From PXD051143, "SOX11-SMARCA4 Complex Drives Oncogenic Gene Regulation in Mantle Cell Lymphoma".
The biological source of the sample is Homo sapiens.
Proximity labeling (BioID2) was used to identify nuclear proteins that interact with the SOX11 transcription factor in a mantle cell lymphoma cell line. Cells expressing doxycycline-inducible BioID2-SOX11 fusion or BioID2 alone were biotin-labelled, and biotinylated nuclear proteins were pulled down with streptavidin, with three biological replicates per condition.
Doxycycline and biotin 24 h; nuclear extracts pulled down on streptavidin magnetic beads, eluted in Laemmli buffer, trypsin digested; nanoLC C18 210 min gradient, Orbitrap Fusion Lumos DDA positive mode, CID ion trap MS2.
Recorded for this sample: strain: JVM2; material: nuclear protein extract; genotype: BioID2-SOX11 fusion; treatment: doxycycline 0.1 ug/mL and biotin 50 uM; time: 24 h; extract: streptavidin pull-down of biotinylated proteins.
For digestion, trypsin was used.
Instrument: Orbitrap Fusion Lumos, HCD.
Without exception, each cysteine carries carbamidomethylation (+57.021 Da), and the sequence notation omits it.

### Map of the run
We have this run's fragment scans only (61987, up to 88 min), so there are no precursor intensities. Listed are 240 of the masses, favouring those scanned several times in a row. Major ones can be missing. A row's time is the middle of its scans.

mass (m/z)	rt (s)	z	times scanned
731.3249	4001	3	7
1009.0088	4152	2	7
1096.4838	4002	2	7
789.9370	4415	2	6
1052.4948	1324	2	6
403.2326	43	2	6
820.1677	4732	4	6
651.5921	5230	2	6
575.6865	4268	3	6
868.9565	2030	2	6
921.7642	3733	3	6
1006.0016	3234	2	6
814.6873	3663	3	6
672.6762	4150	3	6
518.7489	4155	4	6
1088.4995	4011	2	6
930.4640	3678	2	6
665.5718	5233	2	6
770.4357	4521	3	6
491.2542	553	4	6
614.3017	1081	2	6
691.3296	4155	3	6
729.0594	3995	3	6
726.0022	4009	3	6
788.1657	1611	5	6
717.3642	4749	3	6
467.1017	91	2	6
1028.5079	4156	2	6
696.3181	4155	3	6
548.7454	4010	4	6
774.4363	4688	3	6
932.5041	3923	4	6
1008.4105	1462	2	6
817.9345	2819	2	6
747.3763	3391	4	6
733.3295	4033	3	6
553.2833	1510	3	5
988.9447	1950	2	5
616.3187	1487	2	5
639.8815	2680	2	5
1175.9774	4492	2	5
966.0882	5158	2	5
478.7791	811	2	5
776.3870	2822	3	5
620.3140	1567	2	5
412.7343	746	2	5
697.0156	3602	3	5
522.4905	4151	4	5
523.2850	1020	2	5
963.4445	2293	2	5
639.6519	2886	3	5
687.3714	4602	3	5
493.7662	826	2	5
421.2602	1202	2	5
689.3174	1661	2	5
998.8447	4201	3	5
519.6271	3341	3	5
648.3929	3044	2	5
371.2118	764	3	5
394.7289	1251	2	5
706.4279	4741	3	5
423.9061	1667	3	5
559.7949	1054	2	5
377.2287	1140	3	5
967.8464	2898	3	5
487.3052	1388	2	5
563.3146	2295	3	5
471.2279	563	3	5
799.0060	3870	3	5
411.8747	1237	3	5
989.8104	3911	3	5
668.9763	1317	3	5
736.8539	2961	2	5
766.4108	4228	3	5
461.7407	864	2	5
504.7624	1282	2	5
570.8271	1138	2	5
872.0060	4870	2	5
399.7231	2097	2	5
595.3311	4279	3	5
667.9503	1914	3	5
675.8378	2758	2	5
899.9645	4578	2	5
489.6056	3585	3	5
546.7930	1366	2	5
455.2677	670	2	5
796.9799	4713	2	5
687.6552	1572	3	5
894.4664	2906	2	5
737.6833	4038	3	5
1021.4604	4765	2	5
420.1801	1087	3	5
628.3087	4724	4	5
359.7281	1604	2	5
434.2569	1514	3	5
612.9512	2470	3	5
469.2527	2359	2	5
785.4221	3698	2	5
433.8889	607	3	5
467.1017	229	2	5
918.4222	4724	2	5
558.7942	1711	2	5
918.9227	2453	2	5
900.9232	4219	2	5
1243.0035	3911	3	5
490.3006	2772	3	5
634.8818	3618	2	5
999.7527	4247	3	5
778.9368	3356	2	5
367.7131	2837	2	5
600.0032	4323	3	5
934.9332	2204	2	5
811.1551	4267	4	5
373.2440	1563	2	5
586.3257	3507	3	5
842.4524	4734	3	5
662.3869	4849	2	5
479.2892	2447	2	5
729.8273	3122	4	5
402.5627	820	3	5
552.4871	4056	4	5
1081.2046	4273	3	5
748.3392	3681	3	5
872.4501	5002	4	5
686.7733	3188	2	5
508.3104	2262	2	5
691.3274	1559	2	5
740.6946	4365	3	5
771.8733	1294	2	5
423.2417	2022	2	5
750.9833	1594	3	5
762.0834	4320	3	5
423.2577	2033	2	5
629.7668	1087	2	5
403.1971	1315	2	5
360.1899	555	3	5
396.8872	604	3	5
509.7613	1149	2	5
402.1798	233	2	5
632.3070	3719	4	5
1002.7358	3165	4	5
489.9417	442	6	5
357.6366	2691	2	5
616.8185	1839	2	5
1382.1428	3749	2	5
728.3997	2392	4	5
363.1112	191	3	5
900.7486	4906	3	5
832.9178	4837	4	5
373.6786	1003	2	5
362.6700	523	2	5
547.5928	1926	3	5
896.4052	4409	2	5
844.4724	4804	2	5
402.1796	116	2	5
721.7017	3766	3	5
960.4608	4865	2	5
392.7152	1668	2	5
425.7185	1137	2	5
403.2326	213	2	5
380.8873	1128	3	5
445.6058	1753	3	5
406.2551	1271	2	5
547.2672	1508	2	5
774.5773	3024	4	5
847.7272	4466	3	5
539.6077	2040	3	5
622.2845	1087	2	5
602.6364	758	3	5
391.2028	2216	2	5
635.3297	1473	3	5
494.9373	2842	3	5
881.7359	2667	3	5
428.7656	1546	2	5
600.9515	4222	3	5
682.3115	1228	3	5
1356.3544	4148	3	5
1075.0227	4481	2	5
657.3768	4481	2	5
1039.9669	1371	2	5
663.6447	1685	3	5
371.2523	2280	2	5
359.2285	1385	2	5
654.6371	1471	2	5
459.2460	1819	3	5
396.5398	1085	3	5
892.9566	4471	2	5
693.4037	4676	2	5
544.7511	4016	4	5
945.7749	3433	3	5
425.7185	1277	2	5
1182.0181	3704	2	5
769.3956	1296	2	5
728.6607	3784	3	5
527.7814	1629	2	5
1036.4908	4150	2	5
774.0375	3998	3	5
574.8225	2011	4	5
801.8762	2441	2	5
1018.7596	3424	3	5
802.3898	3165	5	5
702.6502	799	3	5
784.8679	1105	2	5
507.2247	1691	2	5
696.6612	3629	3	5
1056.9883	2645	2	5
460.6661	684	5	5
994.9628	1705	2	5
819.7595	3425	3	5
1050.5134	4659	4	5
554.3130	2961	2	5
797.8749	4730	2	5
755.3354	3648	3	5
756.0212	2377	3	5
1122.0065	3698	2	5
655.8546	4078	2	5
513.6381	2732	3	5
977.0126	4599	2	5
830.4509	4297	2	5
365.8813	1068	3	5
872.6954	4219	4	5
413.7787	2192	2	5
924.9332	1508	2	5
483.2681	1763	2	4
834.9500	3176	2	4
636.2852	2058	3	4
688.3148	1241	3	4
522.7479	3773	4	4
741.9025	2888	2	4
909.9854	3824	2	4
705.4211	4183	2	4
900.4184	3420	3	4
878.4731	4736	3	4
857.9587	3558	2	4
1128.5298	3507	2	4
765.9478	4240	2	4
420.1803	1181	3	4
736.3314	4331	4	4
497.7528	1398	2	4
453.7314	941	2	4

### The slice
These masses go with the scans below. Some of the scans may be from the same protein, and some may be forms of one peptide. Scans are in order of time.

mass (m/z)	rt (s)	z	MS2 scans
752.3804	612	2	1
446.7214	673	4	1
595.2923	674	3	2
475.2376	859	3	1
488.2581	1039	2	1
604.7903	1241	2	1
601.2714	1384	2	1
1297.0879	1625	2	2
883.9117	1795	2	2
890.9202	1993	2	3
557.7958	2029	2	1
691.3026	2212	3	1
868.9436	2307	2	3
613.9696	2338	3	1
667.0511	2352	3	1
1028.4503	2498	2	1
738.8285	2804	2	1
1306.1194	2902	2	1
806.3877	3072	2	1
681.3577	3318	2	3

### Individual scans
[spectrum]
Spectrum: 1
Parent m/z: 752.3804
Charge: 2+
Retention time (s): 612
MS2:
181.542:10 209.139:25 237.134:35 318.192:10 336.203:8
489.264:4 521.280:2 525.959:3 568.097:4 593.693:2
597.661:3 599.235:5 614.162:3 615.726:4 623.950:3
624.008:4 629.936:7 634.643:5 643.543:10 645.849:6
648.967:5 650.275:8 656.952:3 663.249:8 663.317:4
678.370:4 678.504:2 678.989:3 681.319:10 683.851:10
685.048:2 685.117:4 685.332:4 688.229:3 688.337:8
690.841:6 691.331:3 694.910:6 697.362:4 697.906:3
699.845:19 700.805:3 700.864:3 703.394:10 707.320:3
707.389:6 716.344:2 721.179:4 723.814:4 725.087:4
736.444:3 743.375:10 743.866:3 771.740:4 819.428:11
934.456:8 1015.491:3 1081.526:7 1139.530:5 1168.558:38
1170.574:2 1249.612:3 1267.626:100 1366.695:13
Putative IDs:
  HVVSFDSSRPTSGK | 99%
Source protein: Zinc finger protein Aiolos (IKZF3, Q9UKT9)
Interpreted peaks: 489.264 [y5]; 819.428 [y8]; 934.456 [y9]; 1081.526 [y10]; 1168.558 [y11]; 1267.626 [y12]; 1366.695 [y13]; 683.851 [y13^2+]; 237.134 [b2]; 336.203 [b3]; 685.332 [b6]; 1015.491 [b9]; 1249.612 [y12-H2O]; 318.192 [b3-H2O]; 209.139 [a2]; 743.375 [precursor-H2O^2+]; 743.866 [precursor-NH3^2+]

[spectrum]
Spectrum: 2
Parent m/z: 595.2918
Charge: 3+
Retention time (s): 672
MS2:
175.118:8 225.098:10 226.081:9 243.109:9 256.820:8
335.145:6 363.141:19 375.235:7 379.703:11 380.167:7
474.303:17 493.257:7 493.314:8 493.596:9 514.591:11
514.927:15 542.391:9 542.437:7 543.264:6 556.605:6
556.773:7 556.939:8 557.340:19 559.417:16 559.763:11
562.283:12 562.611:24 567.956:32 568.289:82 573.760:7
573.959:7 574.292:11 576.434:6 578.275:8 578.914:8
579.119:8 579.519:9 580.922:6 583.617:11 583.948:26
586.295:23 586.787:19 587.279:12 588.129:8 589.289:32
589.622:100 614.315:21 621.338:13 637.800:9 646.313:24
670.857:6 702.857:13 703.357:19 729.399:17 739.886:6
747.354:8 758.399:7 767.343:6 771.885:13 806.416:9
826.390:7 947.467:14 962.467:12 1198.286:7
Putative IDs:
  QNHIYQQNHM(ox)VLSR | 99%
Source protein: Zinc finger protein Aiolos (IKZF3, Q9UKT9)
Interpreted peaks: 175.118 [y1]; 375.235 [y3]; 474.303 [y4]; 621.338 [y5]; 758.399 [y6]; 379.703 [y6^2+]; 646.313 [y10^2+]; 702.857 [y11^2+]; 514.591 [y12^3+]; 243.109 [b2]; 380.167 [b3]; 557.340 [y5-CH4SO]; 614.315 [y10-CH4SO^2+]; 637.800 [y10-NH3^2+]; 670.857 [y11-CH4SO^2+]; 225.098 [b2-H2O]; 226.081 [b2-NH3]; 363.141 [b3-NH3]; 767.343 [b6-NH3]; 573.760 [b9-NH3^2+]; 573.959 [precursor-CH4SO^3+]; 589.289 [precursor-H2O^3+]; 589.622 [precursor-NH3^3+]; 514.927 [y12^3+ iso1]; 574.292 [precursor-CH4SO^3+ iso1]; 703.357 [y11^2+ iso1]

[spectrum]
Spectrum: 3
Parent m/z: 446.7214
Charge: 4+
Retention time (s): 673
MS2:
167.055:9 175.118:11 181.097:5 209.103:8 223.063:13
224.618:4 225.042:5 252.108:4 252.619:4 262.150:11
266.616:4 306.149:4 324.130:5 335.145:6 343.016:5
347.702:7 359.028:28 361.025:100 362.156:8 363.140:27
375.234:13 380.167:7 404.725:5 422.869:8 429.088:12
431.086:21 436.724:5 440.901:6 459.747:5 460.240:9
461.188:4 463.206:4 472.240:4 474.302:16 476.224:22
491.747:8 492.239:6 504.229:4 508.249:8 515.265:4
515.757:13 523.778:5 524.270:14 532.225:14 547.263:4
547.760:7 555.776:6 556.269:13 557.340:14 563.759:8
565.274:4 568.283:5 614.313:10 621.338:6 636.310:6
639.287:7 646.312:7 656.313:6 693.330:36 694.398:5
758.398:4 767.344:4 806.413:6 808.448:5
Same neutral mass as scan 2, in a different charge state and at about the same time. Recurring here: scan 2's b3, y1, y3, y4, y5, y6 and y10^2+.
Putative IDs:
  QNHIYQQNHM(ox)VLSR | 99%
Source protein: Zinc finger protein Aiolos (IKZF3, Q9UKT9)
Interpreted peaks: 175.118 [y1]; 262.150 [y2]; 375.234 [y3]; 474.302 [y4]; 621.338 [y5]; 758.398 [y6]; 436.724 [y7^2+]; 646.312 [y10^2+]; 380.167 [b3]; 656.313 [b5]; 508.249 [b12^3+]; 557.340 [y5-CH4SO]; 694.398 [y6-CH4SO]; 404.725 [y7-CH4SO^2+]; 491.747 [y8-H2O^2+]; 492.239 [y8-NH3^2+]; 555.776 [y9-H2O^2+]; 556.269 [y9-NH3^2+]; 614.313 [y10-CH4SO^2+]; 362.156 [b3-H2O]; 363.140 [b3-NH3]; 476.224 [b4-NH3]; 639.287 [b5-NH3]; 767.344 [b6-NH3]
Further peaks fit a co-eluting peptide: AHADHIGQGFER/3 at m/z 446.55, with 209.103 [b2]; 532.225 [b5]; 636.310 [y5]; 693.330 [y6]; 806.413 [y7]

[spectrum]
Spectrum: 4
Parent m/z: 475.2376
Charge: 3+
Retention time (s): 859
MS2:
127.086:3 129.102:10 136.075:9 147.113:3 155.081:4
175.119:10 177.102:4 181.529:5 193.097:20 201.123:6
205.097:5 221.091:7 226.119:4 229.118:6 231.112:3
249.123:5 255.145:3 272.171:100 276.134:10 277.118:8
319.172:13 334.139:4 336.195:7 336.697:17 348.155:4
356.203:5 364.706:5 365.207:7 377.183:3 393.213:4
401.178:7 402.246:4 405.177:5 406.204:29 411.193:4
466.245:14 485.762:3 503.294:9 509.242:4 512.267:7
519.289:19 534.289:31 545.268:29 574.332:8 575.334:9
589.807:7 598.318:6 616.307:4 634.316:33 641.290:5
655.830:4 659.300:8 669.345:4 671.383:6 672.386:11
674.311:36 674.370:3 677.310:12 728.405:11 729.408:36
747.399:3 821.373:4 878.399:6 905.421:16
Putative IDs:
  SKESGSTLDLSGSR | 90%
Source protein: MYND-type zinc finger-containing chromatin reader ZMYND8 (ZMYND8, Q9ULU4)
Interpreted peaks: 175.119 [y1]; 319.172 [y3]; 406.204 [y4]; 519.289 [y5]; 634.316 [y6]; 747.399 [y7]; 677.310 [b7]; 905.421 [b9]; 616.307 [y6-H2O]; 659.300 [b7-H2O]
Further peaks fit a co-eluting peptide: AGFEASDPR/2 at m/z 475.22, with 272.171 [y2]; 276.134 [b3]; 405.177 [b4]; 545.268 [y5]; 674.311 [y6]; 821.373 [y7]; 878.399 [y8]

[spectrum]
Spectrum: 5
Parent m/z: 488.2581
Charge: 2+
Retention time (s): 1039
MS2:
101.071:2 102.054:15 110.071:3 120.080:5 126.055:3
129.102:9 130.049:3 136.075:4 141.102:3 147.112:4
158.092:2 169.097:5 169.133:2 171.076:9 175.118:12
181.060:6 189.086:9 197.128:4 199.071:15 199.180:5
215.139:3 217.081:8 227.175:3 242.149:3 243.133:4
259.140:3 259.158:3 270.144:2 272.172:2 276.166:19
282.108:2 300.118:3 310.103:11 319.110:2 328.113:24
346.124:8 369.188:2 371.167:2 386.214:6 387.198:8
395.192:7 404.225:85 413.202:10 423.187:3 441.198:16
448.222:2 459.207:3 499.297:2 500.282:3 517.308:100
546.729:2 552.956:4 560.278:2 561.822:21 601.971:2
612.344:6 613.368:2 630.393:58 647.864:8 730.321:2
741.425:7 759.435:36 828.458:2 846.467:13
Putative IDs:
  ESELIQTR | 99%
Source protein: Zinc finger protein Aiolos (IKZF3, Q9UKT9) (or a close relative)
Interpreted peaks: 175.118 [y1]; 276.166 [y2]; 404.225 [y3]; 517.308 [y4]; 259.158 [y4^2+]; 630.393 [y5]; 759.435 [y6]; 846.467 [y7]; 217.081 [b2]; 346.124 [b3]; 459.207 [b4]; 158.092 [y1-NH3]; 259.140 [y2-NH3]; 386.214 [y3-H2O]; 387.198 [y3-NH3]; 499.297 [y4-H2O]; 500.282 [y4-NH3]; 613.368 [y5-NH3]; 741.425 [y6-H2O]; 828.458 [y7-H2O]; 199.071 [b2-H2O]; 328.113 [b3-H2O]; 441.198 [b4-H2O]; 102.054 [a1]; 189.086 [a2]; 199.180 [int LI-CO]; 215.139 [int EL-CO]; 227.175 [int LI]; 242.149 [int IQ]; 243.133 [int EL]; 101.071 [Imm-Q]

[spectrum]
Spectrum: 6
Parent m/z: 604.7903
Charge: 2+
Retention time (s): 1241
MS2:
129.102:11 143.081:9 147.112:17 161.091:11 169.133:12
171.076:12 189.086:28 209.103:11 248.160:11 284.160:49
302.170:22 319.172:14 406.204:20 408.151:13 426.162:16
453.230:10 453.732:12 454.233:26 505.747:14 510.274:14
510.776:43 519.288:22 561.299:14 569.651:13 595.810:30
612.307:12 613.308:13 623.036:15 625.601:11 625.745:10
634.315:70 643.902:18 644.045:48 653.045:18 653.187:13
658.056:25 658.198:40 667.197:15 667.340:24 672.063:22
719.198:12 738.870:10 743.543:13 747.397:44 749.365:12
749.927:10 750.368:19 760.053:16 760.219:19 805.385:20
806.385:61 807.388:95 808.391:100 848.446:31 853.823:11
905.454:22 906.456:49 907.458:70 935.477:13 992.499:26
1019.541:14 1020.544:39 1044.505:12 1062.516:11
Compared with scan 4, this peptide measures about 215.12 Da lighter. The peaks in common include scan 4's y3, y4, y5, y6 and y7.
Putative IDs:
  ESGSTLDLSGSR | 99%
Source protein: MYND-type zinc finger-containing chromatin reader ZMYND8 (ZMYND8, Q9ULU4)
Interpreted peaks: 319.172 [y3]; 406.204 [y4]; 519.288 [y5]; 634.315 [y6]; 747.397 [y7]; 848.446 [y8]; 935.477 [y9]; 992.499 [y10]; 189.086 [a2]

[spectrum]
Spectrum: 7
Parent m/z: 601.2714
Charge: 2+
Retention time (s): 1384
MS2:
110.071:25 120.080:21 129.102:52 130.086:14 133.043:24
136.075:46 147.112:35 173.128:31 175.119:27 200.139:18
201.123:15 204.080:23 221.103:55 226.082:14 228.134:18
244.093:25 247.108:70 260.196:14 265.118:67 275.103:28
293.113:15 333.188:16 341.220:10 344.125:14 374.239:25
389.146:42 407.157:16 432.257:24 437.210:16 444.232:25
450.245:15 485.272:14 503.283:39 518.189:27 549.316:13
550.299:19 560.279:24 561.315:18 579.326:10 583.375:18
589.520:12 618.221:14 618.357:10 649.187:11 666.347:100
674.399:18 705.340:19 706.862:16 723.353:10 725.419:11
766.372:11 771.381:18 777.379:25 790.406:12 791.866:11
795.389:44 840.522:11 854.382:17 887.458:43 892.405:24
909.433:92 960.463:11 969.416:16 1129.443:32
Putative IDs:
  EYNEYENIK | 99%
Source protein: Zinc finger protein Aiolos (IKZF3, Q9UKT9)
Interpreted peaks: 147.112 [y1]; 260.196 [y2]; 374.239 [y3]; 503.283 [y4]; 666.347 [y5]; 795.389 [y6]; 909.433 [y7]; 293.113 [b2]; 407.157 [b3]; 129.102 [y1-H2O]; 130.086 [y1-NH3]; 485.272 [y4-H2O]; 777.379 [y6-H2O]; 892.405 [y7-NH3]; 275.103 [b2-H2O]; 389.146 [b3-H2O]; 518.189 [b4-H2O]; 265.118 [a2]; 200.139 [int NI-CO]; 226.082 [int NE-H2O]; 228.134 [int NI]; 244.093 [int NE]; 136.075 [Imm-Y]

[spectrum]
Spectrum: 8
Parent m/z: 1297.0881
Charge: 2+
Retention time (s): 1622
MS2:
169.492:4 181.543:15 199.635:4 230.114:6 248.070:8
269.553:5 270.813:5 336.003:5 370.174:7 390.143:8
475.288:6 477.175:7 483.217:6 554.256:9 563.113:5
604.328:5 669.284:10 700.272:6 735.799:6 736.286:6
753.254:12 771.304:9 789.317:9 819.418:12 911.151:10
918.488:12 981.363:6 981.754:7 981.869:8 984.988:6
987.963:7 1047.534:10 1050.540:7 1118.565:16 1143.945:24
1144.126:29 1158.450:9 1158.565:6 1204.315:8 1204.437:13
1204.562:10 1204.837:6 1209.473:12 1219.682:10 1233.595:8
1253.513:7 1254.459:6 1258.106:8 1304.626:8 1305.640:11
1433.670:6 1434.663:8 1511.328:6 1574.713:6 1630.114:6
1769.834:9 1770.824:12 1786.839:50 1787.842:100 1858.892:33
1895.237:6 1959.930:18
Putative IDs:
  SCTQSATAPQQEADAEVNTETLNK | 99%
Source protein: MYND-type zinc finger-containing chromatin reader ZMYND8 (ZMYND8, Q9ULU4)
Interpreted peaks: 475.288 [y4]; 604.328 [y5]; 819.418 [y7]; 918.488 [y8]; 1047.534 [y9]; 1118.565 [y10]; 1233.595 [y11]; 1304.626 [y12]; 1433.670 [y13]; 1786.839 [y16]; 248.070 [b2]; 477.175 [b4]; 736.286 [b7]; 1769.834 [y16-NH3]; 789.317 [b8-H2O]; 390.143 [int CTQ]; 483.217 [int PQQE]; 554.256 [int PQQEA]; 669.284 [int PQQEAD]; 1305.640 [y12 iso1]; 1434.663 [y13 iso1]; 1770.824 [y16-NH3 iso1]; 1787.842 [y16 iso1]

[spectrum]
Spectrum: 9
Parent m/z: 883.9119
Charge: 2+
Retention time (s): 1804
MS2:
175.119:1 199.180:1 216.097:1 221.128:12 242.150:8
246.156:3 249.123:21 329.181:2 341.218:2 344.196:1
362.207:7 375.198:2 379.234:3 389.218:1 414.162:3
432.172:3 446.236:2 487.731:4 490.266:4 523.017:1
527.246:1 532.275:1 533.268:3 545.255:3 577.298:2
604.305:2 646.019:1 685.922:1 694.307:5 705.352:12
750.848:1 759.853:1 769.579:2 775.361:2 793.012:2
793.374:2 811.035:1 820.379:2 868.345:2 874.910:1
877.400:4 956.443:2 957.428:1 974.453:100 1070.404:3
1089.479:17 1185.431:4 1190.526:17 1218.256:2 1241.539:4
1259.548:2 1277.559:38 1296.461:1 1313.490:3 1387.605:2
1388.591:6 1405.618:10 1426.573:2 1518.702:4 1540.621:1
Putative IDs:
  TFLQSTDPGDTASAEAR | 99%
Source protein: Zinc finger protein Aiolos (IKZF3, Q9UKT9)
Interpreted peaks: 175.119 [y1]; 246.156 [y2]; 375.198 [y3]; 446.236 [y4]; 533.268 [y5]; 604.305 [y6]; 705.352 [y7]; 820.379 [y8]; 877.400 [y9]; 974.453 [y10]; 487.731 [y10^2+]; 1089.479 [y11]; 1190.526 [y12]; 1277.559 [y13]; 1405.618 [y14]; 1518.702 [y15]; 759.853 [y15^2+]; 249.123 [b2]; 362.207 [b3]; 490.266 [b4]; 577.298 [b5]; 793.374 [b7]; 956.443 [y10-H2O]; 957.428 [y10-NH3]; 1259.548 [y13-H2O]; 1387.605 [y14-H2O]; 1388.591 [y14-NH3]; 694.307 [y14-H2O^2+]; 750.848 [y15-H2O^2+]; 344.196 [b3-H2O]; 775.361 [b7-H2O]; 221.128 [a2]; 874.910 [precursor-H2O^2+]; 216.097 [int QS]; 242.150 [int LQ]; 329.181 [int LQS]; 389.218 [int FLQ]; 432.172 [int QSTD]

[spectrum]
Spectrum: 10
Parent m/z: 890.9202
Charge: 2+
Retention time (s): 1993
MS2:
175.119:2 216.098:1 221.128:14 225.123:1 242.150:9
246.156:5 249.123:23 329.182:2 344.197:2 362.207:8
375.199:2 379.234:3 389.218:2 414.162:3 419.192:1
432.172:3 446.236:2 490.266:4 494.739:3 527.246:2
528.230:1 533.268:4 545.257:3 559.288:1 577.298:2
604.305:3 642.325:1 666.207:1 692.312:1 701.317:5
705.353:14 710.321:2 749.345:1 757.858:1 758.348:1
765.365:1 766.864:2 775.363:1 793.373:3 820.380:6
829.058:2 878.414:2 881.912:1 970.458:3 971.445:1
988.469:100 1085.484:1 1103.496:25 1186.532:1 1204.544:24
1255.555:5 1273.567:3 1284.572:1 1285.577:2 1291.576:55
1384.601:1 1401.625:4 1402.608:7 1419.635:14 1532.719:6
Putative IDs: unidentified

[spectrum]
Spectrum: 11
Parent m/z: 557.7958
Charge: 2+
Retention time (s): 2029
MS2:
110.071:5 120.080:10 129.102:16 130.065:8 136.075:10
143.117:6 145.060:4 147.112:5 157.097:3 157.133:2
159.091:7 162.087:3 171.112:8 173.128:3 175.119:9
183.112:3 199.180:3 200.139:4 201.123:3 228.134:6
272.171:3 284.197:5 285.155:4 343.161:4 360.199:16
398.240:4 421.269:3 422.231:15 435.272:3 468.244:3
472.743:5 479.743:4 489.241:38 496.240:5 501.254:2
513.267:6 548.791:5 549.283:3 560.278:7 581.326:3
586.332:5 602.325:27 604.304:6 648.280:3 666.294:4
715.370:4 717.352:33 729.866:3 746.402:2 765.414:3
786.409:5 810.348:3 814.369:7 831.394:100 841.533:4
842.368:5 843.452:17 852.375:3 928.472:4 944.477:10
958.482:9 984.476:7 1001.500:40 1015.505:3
Putative IDs:
  LGINDIEGQR | 99%
Source protein: AT-rich interactive domain-containing protein 2 (ARID2, Q68CP9)
Interpreted peaks: 175.119 [y1]; 360.199 [y3]; 489.241 [y4]; 602.325 [y5]; 717.352 [y6]; 831.394 [y7]; 944.477 [y8]; 472.743 [y8^2+]; 1001.500 [y9]; 501.254 [y9^2+]; 171.112 [b2]; 284.197 [b3]; 398.240 [b4]; 513.267 [b5]; 814.369 [y7-NH3]; 984.476 [y9-NH3]; 496.240 [b5-NH3]; 143.117 [a2]; 548.791 [precursor-H2O^2+]; 549.283 [precursor-NH3^2+]; 200.139 [int IN-CO]; 228.134 [int IN]; 285.155 [int GIN]; 343.161 [int IND]

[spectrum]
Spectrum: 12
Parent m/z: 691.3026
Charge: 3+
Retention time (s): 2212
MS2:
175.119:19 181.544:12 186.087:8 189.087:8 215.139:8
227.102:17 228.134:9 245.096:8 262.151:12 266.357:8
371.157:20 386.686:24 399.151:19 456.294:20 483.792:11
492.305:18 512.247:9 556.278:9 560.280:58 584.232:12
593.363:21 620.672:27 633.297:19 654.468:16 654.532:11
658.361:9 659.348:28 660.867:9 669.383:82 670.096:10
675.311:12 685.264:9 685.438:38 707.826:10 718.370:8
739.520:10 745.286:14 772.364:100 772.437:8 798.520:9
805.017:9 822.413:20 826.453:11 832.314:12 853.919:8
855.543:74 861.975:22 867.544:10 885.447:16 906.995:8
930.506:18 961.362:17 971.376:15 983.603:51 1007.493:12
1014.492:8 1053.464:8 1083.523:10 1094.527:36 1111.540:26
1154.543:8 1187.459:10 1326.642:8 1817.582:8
Putative IDs:
  SEPM(ox)GNAEEPEIPYSYSR | 99%
Source protein: Zinc finger protein Aiolos (IKZF3, Q9UKT9)
Interpreted peaks: 175.119 [y1]; 262.151 [y2]; 512.247 [y4]; 675.311 [y5]; 772.364 [y6]; 386.686 [y6^2+]; 885.447 [y7]; 1014.492 [y8]; 1111.540 [y9]; 556.278 [y9^2+]; 832.314 [b8]; 961.362 [b9]; 1187.459 [b11]; 1094.527 [y9-NH3]; 685.264 [b7-H2O]; 189.087 [a2]

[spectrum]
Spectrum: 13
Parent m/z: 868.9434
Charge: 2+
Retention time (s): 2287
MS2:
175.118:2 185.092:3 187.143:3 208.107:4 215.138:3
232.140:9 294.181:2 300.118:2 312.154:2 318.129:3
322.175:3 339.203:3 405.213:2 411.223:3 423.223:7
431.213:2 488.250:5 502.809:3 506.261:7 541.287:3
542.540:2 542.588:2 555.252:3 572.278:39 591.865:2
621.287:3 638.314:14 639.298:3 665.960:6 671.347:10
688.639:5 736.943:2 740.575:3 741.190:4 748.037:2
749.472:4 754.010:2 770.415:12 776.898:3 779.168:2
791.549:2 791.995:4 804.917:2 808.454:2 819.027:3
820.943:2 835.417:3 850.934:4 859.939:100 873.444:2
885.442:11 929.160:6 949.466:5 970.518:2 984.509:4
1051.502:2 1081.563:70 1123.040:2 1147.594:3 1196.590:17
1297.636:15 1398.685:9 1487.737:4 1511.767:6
Putative IDs:
  QPLTTDPVDVVPQDGR | 99%
Source protein: MYND-type zinc finger-containing chromatin reader ZMYND8 (ZMYND8, Q9ULU4)
Interpreted peaks: 175.118 [y1]; 232.140 [y2]; 572.278 [y5]; 671.347 [y6]; 770.415 [y7]; 885.442 [y8]; 984.509 [y9]; 1081.563 [y10]; 541.287 [y10^2+]; 1196.590 [y11]; 1297.636 [y12]; 1398.685 [y13]; 1511.767 [y14]; 804.917 [y15^2+]; 339.203 [b3]; 555.252 [y5-NH3]; 208.107 [b2-H2O]; 322.175 [b3-NH3]; 423.223 [b4-NH3]; 638.314 [b6-H2O]; 639.298 [b6-NH3]; 835.417 [b8-NH3]; 949.466 [b9-H2O]; 1147.594 [b11-H2O]; 1487.737 [b14-H2O]; 859.939 [precursor-H2O^2+]; 187.143 [int LT-CO]; 215.138 [int LT]; 300.118 [int TTD-H2O]; 312.154 [int DPV]; 318.129 [int TTD]; 411.223 [int PVDV]; 431.213 [int LTTD]

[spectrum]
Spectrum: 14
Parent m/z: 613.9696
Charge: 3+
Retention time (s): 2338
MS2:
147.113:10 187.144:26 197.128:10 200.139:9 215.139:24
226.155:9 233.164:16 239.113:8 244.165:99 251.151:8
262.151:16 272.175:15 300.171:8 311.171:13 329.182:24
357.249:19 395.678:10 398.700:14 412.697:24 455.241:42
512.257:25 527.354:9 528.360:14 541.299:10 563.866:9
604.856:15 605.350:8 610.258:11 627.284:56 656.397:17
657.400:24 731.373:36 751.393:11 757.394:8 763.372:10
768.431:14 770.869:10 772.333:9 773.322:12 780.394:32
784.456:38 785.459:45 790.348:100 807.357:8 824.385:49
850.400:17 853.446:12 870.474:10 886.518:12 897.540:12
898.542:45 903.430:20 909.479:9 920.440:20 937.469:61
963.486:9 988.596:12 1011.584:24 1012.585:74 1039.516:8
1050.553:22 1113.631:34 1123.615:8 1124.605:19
Putative IDs:
  WILHNCIIYN(deam)GGNHK | 95%
Source protein: MYND-type zinc finger-containing chromatin reader ZMYND8 (ZMYND8, Q9ULU4)
Interpreted peaks: 147.113 [y1]; 512.257 [y5]; 627.284 [y6]; 790.348 [y7]; 395.678 [y7^2+]; 903.430 [y8]; 770.869 [y13^2+]; 300.171 [b2]; 824.385 [b6]; 412.697 [b6^2+]; 937.469 [b7]; 1050.553 [b8]; 610.258 [y6-NH3]; 773.322 [y7-NH3]; 807.357 [b6-NH3]; 920.440 [b7-NH3]; 272.175 [a2]; 909.479 [a7]

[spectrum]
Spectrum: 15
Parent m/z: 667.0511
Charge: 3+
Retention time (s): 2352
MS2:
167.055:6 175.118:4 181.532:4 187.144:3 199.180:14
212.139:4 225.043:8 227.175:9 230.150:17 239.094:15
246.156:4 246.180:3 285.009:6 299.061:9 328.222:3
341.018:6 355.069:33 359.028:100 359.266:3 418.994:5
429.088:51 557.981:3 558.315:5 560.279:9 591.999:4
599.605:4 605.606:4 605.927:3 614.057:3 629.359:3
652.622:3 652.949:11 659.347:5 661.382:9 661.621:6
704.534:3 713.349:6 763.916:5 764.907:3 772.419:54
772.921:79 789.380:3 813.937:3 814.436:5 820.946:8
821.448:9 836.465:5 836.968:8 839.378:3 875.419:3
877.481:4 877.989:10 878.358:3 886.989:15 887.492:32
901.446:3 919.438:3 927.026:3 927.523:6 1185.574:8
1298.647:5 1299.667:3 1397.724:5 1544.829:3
Putative IDs:
  LITKPSEGTTLRVEDLVK | 90%
Source protein: Double-strand break repair protein MRE11 (MRE11, P49959)
Interpreted peaks: 246.180 [y2]; 359.266 [y3]; 772.419 [y14^2+]; 836.465 [y15^2+]; 557.981 [y15^3+]; 886.989 [y16^2+]; 629.359 [y17^3+]; 227.175 [b2]; 328.222 [b3]; 927.523 [b9]; 820.946 [b15^2+]; 877.481 [b16^2+]; 927.026 [b17^2+]; 877.989 [y16-H2O^2+]; 199.180 [a2]; 661.382 [precursor-NH3^3+]; 558.315 [y15^3+ iso1]; 772.921 [y14^2+ iso1]; 821.448 [b15^2+ iso1]; 836.968 [y15^2+ iso1]; 887.492 [y16^2+ iso1]

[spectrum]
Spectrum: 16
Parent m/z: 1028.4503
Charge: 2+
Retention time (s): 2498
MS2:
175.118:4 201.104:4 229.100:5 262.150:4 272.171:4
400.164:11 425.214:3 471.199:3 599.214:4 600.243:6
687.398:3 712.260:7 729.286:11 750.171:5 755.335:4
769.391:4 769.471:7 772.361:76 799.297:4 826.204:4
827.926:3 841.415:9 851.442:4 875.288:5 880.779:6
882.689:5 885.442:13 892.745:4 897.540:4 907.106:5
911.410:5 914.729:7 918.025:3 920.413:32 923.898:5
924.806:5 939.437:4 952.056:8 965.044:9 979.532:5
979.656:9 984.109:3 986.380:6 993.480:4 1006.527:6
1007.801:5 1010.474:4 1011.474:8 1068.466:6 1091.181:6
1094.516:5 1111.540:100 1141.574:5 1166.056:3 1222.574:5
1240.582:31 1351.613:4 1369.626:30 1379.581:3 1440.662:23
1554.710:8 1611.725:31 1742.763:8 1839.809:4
Against scan 12, the neutral mass is about 16.00 Da lighter. The peaks in common include scan 12's y1, y2, y6, y7 and y9.
Putative IDs:
  SEPMGNAEEPEIPYSYSR | 99%
Source protein: Zinc finger protein Aiolos (IKZF3, Q9UKT9)
Interpreted peaks: 175.118 [y1]; 262.150 [y2]; 425.214 [y3]; 772.361 [y6]; 885.442 [y7]; 1111.540 [y9]; 1240.582 [y10]; 1369.626 [y11]; 1440.662 [y12]; 1554.710 [y13]; 1611.725 [y14]; 1742.763 [y15]; 1839.809 [y16]; 920.413 [y16^2+]; 755.335 [y6-NH3]; 1094.516 [y9-NH3]; 1222.574 [y10-H2O]; 1351.613 [y11-H2O]; 911.410 [y16-H2O^2+]; 599.214 [b6-NH3]; 799.297 [b8-NH3]; 201.104 [int PM-CO]; 229.100 [int PM]; 400.164 [int PMGN]; 471.199 [int PMGNA]; 600.243 [int PMGNAE]

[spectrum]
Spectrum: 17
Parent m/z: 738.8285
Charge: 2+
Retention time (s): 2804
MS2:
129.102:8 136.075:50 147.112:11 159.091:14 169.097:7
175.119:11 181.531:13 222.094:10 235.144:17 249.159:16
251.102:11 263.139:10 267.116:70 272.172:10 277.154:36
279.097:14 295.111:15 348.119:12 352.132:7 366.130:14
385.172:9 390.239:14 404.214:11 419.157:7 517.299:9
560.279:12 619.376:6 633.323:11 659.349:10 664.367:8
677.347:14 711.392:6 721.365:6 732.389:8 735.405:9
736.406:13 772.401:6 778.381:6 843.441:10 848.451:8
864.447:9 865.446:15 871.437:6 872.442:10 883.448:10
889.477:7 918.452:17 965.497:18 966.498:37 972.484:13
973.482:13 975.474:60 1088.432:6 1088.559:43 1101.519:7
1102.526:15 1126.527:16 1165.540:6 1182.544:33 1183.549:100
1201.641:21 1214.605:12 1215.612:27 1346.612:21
Putative IDs:
  MYGCTEAFLADAK | 99%
Source protein: MYND-type zinc finger-containing chromatin reader ZMYND8 (ZMYND8, Q9ULU4)
Interpreted peaks: 147.112 [y1]; 404.214 [y4]; 517.299 [y5]; 664.367 [y6]; 735.405 [y7]; 864.447 [y8]; 965.497 [y9]; 1182.544 [y11]; 295.111 [b2]; 352.132 [b3]; 129.102 [y1-H2O]; 267.116 [a2]; 136.075 [Imm-Y]

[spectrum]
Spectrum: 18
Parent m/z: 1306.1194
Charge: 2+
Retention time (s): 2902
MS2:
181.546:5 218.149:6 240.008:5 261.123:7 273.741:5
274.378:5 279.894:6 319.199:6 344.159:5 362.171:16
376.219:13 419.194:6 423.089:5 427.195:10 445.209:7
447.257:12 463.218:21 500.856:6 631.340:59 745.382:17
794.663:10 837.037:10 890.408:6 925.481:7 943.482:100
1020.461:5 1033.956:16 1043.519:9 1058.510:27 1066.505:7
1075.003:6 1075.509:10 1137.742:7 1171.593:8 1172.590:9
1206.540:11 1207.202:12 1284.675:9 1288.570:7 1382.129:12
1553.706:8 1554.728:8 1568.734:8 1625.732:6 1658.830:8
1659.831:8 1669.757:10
Putative IDs:
  TPYTPNSQYQM(ox)LLDPTNPSAGTAK | 98%
Source protein: MYND-type zinc finger-containing chromatin reader ZMYND8 (ZMYND8, Q9ULU4)
Interpreted peaks: 218.149 [y2]; 319.199 [y3]; 376.219 [y4]; 447.257 [y5]; 631.340 [y7]; 745.382 [y8]; 943.482 [y10]; 1058.510 [y11]; 1171.593 [y12]; 1284.675 [y13]; 1075.003 [y20^2+]; 362.171 [b3]; 463.218 [b4]; 925.481 [y10-H2O]; 1658.830 [y16-CH4SO]; 1066.505 [y20-NH3^2+]; 344.159 [b3-H2O]; 445.209 [b4-H2O]; 261.123 [int PY]; 427.195 [int PNSQ]; 1075.509 [y20^2+ iso1]; 1172.590 [y12 iso1]; 1659.831 [y16-CH4SO iso1]

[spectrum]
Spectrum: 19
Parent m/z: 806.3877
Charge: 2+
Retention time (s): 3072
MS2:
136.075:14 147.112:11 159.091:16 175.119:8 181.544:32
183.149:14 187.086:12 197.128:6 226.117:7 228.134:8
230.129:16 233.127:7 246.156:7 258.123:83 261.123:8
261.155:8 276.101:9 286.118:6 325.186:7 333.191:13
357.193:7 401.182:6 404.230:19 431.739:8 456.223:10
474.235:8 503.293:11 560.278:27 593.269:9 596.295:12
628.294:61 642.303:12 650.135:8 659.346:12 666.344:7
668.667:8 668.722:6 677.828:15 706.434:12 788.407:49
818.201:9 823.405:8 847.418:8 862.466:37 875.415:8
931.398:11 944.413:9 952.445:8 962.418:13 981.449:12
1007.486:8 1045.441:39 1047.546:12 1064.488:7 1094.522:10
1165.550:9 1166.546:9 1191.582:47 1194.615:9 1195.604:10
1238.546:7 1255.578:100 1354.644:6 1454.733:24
Putative IDs:
  AWVPINNCYLM(ox)SK | 90%
Source protein: MYND-type zinc finger-containing chromatin reader ZMYND8 (ZMYND8, Q9ULU4)
Interpreted peaks: 147.112 [y1]; 931.398 [y7]; 1045.441 [y8]; 1255.578 [y10]; 628.294 [y10^2+]; 1354.644 [y11]; 677.828 [y11^2+]; 258.123 [b2]; 357.193 [b3]; 981.449 [y8-CH4SO]; 1094.522 [y9-CH4SO]; 1191.582 [y10-CH4SO]; 1238.546 [y10-NH3]; 596.295 [y10-CH4SO^2+]; 230.129 [a2]; 325.186 [int PIN]; 136.075 [Imm-Y]; 159.091 [Imm-W]

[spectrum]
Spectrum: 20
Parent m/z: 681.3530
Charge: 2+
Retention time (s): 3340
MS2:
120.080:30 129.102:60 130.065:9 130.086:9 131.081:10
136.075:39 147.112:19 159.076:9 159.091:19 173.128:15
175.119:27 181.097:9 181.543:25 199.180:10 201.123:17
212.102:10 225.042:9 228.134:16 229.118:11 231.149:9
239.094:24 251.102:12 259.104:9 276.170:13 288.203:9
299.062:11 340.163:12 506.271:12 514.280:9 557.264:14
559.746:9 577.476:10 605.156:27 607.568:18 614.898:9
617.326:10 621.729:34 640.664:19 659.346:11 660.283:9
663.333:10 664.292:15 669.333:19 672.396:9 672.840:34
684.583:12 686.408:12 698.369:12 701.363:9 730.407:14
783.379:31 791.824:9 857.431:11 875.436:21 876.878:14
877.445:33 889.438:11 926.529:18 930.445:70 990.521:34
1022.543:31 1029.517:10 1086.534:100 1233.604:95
Putative IDs:
  KFGVFNYSPFR | 99%
Source protein: MYND-type zinc finger-containing chromatin reader ZMYND8 (ZMYND8, Q9ULU4)
Interpreted peaks: 175.119 [y1]; 506.271 [y4]; 669.333 [y5]; 783.379 [y6]; 930.445 [y7]; 1029.517 [y8]; 1086.534 [y9]; 1233.604 [y10]; 276.170 [b2]; 672.840 [precursor-NH3^2+]; 120.080 [Imm-F]; 136.075 [Imm-Y]

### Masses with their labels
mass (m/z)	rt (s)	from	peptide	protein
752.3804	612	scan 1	HVVSFDSSRPTSGK	IKZF3
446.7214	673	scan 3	QNHIYQQNHM(ox)VLSR	IKZF3
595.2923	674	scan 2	QNHIYQQNHM(ox)VLSR	IKZF3
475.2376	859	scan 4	SKESGSTLDLSGSR	ZMYND8
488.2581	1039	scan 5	ESELIQTR	IKZF3 (or a close relative)
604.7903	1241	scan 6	ESGSTLDLSGSR	ZMYND8
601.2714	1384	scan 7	EYNEYENIK	IKZF3
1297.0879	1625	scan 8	SCTQSATAPQQEADAEVNTETLNK	ZMYND8
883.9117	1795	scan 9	TFLQSTDPGDTASAEAR	IKZF3
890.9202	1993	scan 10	no label	-
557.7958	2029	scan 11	LGINDIEGQR	ARID2
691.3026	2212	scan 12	SEPM(ox)GNAEEPEIPYSYSR	IKZF3
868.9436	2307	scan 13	QPLTTDPVDVVPQDGR	ZMYND8
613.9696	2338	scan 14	WILHNCIIYN(deam)GGNHK	ZMYND8
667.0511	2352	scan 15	LITKPSEGTTLRVEDLVK	MRE11
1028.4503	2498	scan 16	SEPMGNAEEPEIPYSYSR	IKZF3
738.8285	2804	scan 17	MYGCTEAFLADAK	ZMYND8
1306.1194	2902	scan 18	TPYTPNSQYQM(ox)LLDPTNPSAGTAK	ZMYND8
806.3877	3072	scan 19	AWVPINNCYLM(ox)SK	ZMYND8
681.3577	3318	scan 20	KFGVFNYSPFR	ZMYND8

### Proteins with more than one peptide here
- Scans 1, 2, 3, 5, 7, 9, 12 and 16: 6 peptides of Zinc finger protein Aiolos (IKZF3, Q9UKT9). These scans cover residues 74-100, 104-117, 226-242, 295-302 and 397-410 of its 509 residues. 1 of the peptides could also come from a close relative.
- Scans 4, 6, 8, 13, 14, 17, 18, 19 and 20: 9 peptides of MYND-type zinc finger-containing chromatin reader ZMYND8 (ZMYND8, Q9ULU4). These scans cover residues 71-86, 206-233, 314-326, 356-390, 1061-1084 and 1114-1127 of its 1186 residues.